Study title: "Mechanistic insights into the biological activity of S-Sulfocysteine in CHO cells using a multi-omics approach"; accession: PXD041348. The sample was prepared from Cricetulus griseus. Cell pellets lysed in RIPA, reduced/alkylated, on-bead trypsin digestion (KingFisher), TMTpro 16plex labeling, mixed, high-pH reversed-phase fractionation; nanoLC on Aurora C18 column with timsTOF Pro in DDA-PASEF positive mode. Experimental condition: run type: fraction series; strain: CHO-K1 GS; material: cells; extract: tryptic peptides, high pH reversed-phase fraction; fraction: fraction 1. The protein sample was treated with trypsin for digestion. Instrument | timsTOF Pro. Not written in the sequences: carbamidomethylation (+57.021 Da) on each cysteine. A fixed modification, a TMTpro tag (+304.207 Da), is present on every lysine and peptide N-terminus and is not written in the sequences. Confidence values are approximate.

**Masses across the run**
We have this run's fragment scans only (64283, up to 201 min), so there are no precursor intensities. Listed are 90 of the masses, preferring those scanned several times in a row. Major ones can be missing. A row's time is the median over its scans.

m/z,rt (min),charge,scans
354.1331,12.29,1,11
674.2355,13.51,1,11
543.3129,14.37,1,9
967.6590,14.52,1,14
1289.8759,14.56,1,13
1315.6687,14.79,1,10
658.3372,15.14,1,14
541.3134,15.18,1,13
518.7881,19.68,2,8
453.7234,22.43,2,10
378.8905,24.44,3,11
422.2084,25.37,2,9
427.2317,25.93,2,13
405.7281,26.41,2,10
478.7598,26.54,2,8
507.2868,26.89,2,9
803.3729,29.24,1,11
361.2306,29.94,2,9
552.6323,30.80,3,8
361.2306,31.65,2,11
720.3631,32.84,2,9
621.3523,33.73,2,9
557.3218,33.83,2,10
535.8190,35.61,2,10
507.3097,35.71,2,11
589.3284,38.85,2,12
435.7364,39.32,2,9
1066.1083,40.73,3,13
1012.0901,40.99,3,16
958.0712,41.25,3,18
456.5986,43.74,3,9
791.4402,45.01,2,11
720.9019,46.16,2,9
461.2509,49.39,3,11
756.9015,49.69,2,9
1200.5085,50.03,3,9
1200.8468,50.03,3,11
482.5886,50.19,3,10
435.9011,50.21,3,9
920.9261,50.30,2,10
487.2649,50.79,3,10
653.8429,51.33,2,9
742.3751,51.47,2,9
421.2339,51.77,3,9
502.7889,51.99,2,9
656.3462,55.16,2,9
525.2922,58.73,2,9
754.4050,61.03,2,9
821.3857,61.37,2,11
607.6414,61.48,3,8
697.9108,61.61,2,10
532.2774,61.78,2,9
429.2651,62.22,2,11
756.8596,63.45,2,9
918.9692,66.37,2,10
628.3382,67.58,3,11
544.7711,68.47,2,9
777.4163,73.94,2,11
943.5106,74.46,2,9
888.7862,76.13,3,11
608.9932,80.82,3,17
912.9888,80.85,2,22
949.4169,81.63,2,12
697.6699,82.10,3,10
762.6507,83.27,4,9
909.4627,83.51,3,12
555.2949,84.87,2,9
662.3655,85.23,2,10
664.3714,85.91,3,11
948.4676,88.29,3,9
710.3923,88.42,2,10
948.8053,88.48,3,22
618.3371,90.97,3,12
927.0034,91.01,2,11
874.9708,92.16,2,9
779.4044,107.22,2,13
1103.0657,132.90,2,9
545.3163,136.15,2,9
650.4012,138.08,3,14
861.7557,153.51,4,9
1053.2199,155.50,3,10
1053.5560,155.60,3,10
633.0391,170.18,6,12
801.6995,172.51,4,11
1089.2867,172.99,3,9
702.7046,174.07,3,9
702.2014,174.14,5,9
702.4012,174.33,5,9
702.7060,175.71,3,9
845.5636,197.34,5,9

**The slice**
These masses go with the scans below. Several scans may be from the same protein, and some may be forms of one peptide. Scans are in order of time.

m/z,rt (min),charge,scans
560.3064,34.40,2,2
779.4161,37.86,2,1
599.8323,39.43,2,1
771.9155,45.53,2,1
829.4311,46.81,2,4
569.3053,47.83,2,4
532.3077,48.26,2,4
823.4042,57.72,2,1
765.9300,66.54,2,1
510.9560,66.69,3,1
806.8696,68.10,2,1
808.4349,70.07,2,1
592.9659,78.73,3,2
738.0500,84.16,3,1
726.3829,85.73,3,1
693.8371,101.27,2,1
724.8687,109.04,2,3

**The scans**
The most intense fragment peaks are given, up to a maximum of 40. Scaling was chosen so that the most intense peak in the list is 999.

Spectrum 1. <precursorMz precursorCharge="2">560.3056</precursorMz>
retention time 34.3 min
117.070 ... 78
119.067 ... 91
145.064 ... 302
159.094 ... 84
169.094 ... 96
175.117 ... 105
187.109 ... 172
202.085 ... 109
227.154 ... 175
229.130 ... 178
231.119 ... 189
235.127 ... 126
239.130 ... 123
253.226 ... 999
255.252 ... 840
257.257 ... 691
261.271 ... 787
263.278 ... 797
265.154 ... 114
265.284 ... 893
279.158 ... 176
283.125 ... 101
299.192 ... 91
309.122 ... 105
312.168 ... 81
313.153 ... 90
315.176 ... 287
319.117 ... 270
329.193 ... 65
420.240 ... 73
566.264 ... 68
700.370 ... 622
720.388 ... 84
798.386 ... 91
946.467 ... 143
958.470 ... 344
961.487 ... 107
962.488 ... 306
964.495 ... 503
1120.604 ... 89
Interpretation: DVSGGAGPR [0.90]
From: Kinesin light chain (Klc2, G3I2F0)
Identified fragments:
m/z 175.117: y1
m/z 329.193: y3
m/z 229.130: y5(2+)
m/z 700.370: y8
m/z 420.240: b1
m/z 720.388: b5
m/z 312.168: y3-17

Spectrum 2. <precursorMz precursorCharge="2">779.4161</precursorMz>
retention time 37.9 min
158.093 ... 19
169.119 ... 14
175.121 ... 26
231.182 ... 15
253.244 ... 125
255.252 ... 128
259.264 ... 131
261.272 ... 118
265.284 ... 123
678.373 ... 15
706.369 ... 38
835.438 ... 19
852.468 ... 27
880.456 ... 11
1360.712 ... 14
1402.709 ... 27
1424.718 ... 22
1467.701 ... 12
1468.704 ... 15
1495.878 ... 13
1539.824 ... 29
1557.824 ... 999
Interpretation: GESQPPVQGQAR [0.60]; another sequence or form [0.40]
From: Bromodomain adjacent to zinc finger domain protein 2A (I79_013477, G3HRN1), if the peptide is right
Identified fragments:
m/z 175.121: y1
m/z 852.468: y8
m/z 706.369: b4
m/z 158.093: y1-17
m/z 835.438: y8-17
m/z 678.373: a4
m/z 1557.824: precursor

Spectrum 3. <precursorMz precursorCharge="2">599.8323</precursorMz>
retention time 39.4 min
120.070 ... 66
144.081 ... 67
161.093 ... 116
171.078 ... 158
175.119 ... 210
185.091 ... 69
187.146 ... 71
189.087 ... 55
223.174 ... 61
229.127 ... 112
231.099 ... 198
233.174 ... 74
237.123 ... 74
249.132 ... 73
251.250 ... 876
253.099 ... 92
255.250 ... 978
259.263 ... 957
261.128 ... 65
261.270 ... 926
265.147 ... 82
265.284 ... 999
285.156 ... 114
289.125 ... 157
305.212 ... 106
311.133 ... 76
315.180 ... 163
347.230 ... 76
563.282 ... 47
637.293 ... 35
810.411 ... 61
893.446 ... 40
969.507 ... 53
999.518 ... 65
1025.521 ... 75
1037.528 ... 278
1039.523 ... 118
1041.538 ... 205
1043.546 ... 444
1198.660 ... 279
Interpretation: STSTETLR [0.90]
From: DALR anticodon-binding domain-containing protein 3 isoform X1 (Dalrd3, A0A9J7H026)
Identified fragments:
m/z 175.119: y1
m/z 810.411: b5
m/z 893.446: b6-18
m/z 1198.660: precursor
m/z 305.212: cleaved tag

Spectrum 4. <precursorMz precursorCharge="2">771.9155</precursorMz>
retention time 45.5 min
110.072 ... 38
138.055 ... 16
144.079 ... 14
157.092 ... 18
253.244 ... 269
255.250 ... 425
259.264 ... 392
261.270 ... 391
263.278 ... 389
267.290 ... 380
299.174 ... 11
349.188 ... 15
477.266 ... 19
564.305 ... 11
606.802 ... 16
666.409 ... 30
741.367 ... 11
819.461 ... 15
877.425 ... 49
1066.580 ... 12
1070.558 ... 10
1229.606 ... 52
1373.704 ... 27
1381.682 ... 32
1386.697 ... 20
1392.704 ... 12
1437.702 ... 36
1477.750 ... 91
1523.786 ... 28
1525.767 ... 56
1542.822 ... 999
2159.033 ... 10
Interpretation: GDSPTDSQK [0.90]
From: Succinate dehydrogenase assembly factor 2, mitochondrial (Sdhaf2, A0A8C2MKQ9)
Identified fragments:
m/z 666.409: y3
m/z 1066.580: y7
m/z 477.266: b2
m/z 564.305: b3
m/z 877.425: b6

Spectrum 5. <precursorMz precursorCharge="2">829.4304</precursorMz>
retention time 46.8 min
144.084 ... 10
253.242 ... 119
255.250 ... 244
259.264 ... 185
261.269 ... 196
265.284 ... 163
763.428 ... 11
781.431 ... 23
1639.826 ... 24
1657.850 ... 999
Interpretation: GDSPTDSQKD [0.60]; another sequence or form [0.40]
From: Succinate dehydrogenase assembly factor 2, mitochondrial (Sdhaf2, A0A8C2MKQ9), if the peptide is right
Identified fragments:
m/z 781.431: y4
m/z 763.428: y4-18
m/z 1657.850: precursor

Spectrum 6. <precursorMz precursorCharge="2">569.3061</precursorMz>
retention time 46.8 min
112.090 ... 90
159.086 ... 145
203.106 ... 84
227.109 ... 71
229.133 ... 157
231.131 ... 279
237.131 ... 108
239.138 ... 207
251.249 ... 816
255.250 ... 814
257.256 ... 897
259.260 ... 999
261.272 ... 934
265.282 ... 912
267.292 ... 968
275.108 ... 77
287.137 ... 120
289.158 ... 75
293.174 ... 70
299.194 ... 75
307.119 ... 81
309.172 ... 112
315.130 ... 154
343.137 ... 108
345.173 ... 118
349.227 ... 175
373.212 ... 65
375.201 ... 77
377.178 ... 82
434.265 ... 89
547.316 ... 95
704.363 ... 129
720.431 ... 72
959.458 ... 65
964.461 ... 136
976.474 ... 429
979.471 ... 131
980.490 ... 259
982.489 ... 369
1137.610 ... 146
Interpretation: ELSEAER [0.85]; another sequence or form [0.15]
From: Speckle targeted PIP5K1A-regulated poly(A) polymerase (Tut1, G3I070)
Identified fragments:
m/z 375.201: y3
m/z 704.363: y6
m/z 434.265: b1
m/z 287.137: y2-17
m/z 1137.610: precursor

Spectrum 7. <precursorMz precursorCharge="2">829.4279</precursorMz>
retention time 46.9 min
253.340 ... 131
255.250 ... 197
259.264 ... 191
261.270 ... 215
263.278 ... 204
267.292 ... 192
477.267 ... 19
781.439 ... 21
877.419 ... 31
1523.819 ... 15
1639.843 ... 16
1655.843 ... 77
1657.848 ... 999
Compared with scan 4, the neutral mass is about 115.02 Da heavier. The peaks in common include scan 4's b2 and b6. Shifted by that mass: that scan's y3 to 781.439 (y4 here).
Interpretation: GDSPTDSQKD [0.60]; another sequence or form [0.40]
From: Succinate dehydrogenase assembly factor 2, mitochondrial (Sdhaf2, A0A8C2MKQ9), if the peptide is right
Identified fragments:
m/z 781.439: y4
m/z 477.267: b2
m/z 877.419: b6
m/z 1657.848: precursor

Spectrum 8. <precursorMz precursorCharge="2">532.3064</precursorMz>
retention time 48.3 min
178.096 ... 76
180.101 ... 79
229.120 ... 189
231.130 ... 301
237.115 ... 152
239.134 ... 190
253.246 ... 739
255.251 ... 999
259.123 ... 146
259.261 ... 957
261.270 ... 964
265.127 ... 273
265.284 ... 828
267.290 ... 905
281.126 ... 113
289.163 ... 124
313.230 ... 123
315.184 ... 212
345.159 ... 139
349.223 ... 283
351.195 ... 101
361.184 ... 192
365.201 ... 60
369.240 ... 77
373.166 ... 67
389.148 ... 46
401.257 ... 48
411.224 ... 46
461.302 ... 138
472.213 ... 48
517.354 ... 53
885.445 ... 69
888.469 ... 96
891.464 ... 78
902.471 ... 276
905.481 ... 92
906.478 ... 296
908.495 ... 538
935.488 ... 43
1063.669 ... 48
Interpretation: unassigned

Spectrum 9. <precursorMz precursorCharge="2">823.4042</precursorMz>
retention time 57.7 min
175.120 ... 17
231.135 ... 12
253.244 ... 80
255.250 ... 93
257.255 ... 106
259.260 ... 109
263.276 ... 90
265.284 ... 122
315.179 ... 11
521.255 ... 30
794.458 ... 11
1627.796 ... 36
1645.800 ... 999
Interpretation: TSSTLSEDQMSR [0.90]
From: Phosphatidylinositol 3-kinase catalytic subunit type 3 (Pik3c3, A0A8C2QGI2)
Identified fragments:
m/z 175.120: y1
m/z 521.255: y4
m/z 794.458: b5
m/z 1645.800: precursor

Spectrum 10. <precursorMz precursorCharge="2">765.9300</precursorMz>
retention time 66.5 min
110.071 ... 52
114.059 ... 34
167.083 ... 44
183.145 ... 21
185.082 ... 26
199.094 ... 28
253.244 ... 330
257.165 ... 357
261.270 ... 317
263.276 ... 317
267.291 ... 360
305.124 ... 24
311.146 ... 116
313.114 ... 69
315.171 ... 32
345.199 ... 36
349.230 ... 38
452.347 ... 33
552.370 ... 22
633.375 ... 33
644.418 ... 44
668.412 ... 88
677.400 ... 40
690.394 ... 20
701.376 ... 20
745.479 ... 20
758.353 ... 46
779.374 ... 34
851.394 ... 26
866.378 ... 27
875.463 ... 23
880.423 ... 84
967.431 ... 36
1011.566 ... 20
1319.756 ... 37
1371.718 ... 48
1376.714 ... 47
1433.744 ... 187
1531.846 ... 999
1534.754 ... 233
Interpretation: TDESIETK [0.60]; another sequence or form [0.40]
From: Succinate dehydrogenase assembly factor 2, mitochondrial (Sdhaf2, A0A8C2MKQ9), if the peptide is right
Identified fragments:
m/z 552.370: y2

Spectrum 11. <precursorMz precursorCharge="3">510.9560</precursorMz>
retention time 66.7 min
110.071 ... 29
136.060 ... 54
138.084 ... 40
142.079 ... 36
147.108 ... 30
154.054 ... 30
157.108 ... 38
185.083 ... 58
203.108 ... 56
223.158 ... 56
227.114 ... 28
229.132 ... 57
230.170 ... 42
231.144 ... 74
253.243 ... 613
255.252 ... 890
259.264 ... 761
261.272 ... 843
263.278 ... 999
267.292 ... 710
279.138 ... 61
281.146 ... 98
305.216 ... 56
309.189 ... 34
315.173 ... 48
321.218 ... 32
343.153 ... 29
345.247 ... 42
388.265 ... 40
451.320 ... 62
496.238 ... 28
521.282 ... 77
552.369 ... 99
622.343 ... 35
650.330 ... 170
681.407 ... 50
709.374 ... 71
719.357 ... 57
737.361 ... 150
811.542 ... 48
Interpretation: TDESIETK [0.90]
From: Succinate dehydrogenase assembly factor 2, mitochondrial (Sdhaf2, A0A8C2MKQ9)
Identified fragments:
m/z 451.320: y1
m/z 552.369: y2
m/z 681.407: y3
m/z 521.282: b2
m/z 650.330: b3
m/z 737.361: b4
m/z 719.357: b4-18
m/z 622.343: a3
m/z 305.216: cleaved tag

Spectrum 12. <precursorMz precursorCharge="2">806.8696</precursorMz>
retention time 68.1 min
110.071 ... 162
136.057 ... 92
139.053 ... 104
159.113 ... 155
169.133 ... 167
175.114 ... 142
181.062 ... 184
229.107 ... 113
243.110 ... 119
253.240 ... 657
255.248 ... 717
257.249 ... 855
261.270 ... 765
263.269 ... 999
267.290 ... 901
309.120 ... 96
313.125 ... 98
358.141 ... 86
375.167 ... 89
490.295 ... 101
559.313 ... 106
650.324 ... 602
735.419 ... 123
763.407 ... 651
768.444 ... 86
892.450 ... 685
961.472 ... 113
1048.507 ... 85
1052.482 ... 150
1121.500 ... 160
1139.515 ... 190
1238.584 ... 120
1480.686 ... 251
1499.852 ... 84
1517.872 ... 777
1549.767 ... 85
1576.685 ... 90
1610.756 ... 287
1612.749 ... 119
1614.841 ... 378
Interpretation: NACIECSVNQN [0.99]
From: Ataxin-10 (Atxn10, A0A9J7F631)
Identified fragments:
m/z 490.295: b2
m/z 650.324: b3
m/z 763.407: b4
m/z 892.450: b5
m/z 1052.482: b6
m/z 1139.515: b7
m/z 1238.584: b8
m/z 1480.686: b10
m/z 243.110: y2-18
m/z 1121.500: b7-18
m/z 735.419: a4
m/z 1612.749: precursor

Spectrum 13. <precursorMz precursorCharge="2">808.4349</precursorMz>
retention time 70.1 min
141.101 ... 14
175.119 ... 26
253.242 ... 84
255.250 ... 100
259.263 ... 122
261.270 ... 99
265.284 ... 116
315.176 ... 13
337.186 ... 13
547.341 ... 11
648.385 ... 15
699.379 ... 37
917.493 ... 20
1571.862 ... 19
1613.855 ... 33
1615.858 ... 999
Interpretation: ELTGPDTPASPAR [0.90]
From: Bromodomain adjacent to zinc finger domain protein 2A (I79_013477, G3HRN1)
Identified fragments:
m/z 175.119: y1
m/z 699.379: y7
m/z 547.341: b2
m/z 648.385: b3
m/z 917.493: b6
m/z 1615.858: precursor

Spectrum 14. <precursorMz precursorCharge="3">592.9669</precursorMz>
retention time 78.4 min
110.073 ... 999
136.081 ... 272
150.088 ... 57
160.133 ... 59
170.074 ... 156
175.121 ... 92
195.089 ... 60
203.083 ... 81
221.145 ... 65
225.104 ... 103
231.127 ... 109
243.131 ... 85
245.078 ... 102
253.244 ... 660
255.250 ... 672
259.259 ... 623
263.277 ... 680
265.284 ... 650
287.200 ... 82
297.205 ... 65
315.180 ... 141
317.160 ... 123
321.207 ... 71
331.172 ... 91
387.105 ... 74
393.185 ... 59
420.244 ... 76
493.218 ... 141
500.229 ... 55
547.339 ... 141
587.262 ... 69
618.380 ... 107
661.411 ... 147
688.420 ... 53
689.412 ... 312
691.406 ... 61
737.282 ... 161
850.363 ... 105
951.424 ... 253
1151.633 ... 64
Interpretation: LEAAHTLEDCASR [0.99]
From: Kinesin light chain (Klc2, G3I2F0)
Identified fragments:
m/z 175.121: y1
m/z 493.218: y4
m/z 737.282: y6
m/z 850.363: y7
m/z 951.424: y8
m/z 547.339: b2
m/z 618.380: b3
m/z 689.412: b4
m/z 315.180: y3-18
m/z 1151.633: b8-18
m/z 110.073: imm H

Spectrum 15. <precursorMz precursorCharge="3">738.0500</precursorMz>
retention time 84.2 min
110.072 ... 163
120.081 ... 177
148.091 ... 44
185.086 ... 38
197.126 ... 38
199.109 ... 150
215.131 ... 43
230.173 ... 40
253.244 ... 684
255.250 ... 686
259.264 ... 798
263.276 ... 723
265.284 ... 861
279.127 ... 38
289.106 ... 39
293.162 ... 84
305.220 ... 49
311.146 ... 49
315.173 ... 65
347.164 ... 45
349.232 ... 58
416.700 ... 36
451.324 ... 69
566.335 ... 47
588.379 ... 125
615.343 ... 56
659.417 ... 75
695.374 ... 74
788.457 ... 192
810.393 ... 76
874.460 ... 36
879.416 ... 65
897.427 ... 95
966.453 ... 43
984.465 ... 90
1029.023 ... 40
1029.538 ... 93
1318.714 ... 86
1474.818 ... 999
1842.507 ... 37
Interpretation: NFEDSSPETIEAHK [0.99]
From: Importin-11 (Ipo11, A0A8C2LVK9)
Identified fragments:
m/z 451.324: y1
m/z 588.379: y2
m/z 659.417: y3
m/z 788.457: y4
m/z 566.335: b2
m/z 695.374: b3
m/z 810.393: b4
m/z 897.427: b5
m/z 984.465: b6
m/z 879.416: b5-18
m/z 966.453: b6-18
m/z 110.072: imm H
m/z 120.081: imm F

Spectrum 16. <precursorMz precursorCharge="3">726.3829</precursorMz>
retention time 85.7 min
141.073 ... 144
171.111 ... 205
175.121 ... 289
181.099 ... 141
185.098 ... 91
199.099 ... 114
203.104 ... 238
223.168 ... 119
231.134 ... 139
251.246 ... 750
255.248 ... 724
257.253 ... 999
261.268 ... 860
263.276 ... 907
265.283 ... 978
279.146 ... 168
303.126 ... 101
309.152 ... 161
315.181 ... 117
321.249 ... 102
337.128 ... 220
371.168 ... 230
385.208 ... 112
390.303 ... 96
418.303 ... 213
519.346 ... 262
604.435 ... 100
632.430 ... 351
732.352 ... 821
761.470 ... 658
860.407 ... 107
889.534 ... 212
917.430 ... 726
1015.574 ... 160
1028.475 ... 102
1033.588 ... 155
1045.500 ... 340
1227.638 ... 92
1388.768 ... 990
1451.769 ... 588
Interpretation: LTLEQGSVQGQPTETER [0.99]
From: Gamma-tubulin complex component (Tubgcp2, A0A8C2LCP4)
Identified fragments:
m/z 175.121: y1
m/z 732.352: y6
m/z 860.407: y7
m/z 917.430: y8
m/z 1045.500: y9
m/z 418.303: b1
m/z 519.346: b2
m/z 632.430: b3
m/z 761.470: b4
m/z 889.534: b5
m/z 1033.588: b7
m/z 309.152: y5-18(2+)
m/z 1028.475: y9-17
m/z 1015.574: b7-18
m/z 390.303: a1
m/z 604.435: a3

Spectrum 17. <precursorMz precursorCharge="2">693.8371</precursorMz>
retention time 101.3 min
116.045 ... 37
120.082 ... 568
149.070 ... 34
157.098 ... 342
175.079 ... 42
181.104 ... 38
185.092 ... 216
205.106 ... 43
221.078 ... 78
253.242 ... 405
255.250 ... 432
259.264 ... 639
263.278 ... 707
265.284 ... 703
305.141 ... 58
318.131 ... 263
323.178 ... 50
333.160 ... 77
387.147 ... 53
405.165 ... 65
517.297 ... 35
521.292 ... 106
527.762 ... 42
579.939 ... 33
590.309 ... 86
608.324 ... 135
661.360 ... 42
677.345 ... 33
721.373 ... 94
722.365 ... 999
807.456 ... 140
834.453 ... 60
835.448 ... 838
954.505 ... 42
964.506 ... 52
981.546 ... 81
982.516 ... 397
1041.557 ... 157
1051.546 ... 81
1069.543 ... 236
Interpretation: DTSNIFSPSD [0.99]
From: Ataxin-10 (Atxn10, A0A9J7F631)
Identified fragments:
m/z 221.078: y2
m/z 318.131: y3
m/z 405.165: y4
m/z 521.292: b2
m/z 608.324: b3
m/z 722.365: b4
m/z 835.448: b5
m/z 982.516: b6
m/z 1069.543: b7
m/z 387.147: y4-18
m/z 590.309: b3-18
m/z 964.506: b6-18
m/z 1051.546: b7-18
m/z 807.456: a5
m/z 1041.557: a7
m/z 157.098: internal SP-28
m/z 185.092: internal SP
m/z 120.082: imm F

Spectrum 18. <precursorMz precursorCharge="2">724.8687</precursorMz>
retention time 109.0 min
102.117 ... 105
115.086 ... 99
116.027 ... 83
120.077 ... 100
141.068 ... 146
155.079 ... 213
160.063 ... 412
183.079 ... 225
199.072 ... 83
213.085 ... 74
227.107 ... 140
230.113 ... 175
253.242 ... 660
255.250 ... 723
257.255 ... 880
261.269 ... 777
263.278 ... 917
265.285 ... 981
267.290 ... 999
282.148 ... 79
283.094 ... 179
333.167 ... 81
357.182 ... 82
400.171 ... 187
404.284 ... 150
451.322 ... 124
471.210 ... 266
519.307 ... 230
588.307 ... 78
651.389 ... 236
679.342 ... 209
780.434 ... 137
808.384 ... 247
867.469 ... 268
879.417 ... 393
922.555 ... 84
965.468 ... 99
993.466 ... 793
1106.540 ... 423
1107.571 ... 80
Interpretation: none found

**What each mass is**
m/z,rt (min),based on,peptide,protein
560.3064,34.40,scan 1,DVSGGAGPR,Klc2
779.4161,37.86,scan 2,GESQPPVQGQAR (uncertain),"Bromodomain adjacent to zinc finger domain protein 2A (G3HRN1), if the peptide is right"
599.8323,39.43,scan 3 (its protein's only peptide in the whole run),STSTETLR,Dalrd3 (rests on one peptide)
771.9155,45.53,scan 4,GDSPTDSQK,Sdhaf2
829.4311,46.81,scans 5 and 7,GDSPTDSQKD (uncertain),"Sdhaf2, if the peptide is right"
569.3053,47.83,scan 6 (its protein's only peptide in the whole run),ELSEAER,Tut1 (rests on one peptide)
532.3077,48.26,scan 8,unknown,-
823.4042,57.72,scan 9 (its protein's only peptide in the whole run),TSSTLSEDQMSR,Pik3c3 (rests on one peptide)
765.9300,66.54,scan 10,TDESIETK (uncertain),"Sdhaf2, if the peptide is right"
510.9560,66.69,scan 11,TDESIETK,Sdhaf2
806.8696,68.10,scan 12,NACIECSVNQN,Atxn10
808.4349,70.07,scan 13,ELTGPDTPASPAR,Bromodomain adjacent to zinc finger domain protein 2A (G3HRN1)
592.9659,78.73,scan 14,LEAAHTLEDCASR,Klc2
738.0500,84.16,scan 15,NFEDSSPETIEAHK,Ipo11
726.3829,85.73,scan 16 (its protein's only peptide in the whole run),LTLEQGSVQGQPTETER,Tubgcp2 (rests on one peptide)
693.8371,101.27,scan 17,DTSNIFSPSD,Atxn10
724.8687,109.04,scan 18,unknown,-

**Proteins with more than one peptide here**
- Scans 1 and 14: 2 peptides of Kinesin light chain (Klc2, G3I2F0). These scans cover residues 465-477 and 510-518 of its 622 residues.
- Scans 4 and 11: 2 peptides of Succinate dehydrogenase assembly factor 2, mitochondrial (Sdhaf2, A0A8C2MKQ9). These scans cover residues 35-43 and 57-64 of its 164 residues. Scans 5, 7 and 10 may belong here too.
- Scans 12 and 17: 2 peptides of Ataxin-10 (Atxn10, A0A9J7F631). These scans cover residues 90-100 and 346-355 of its 523 residues.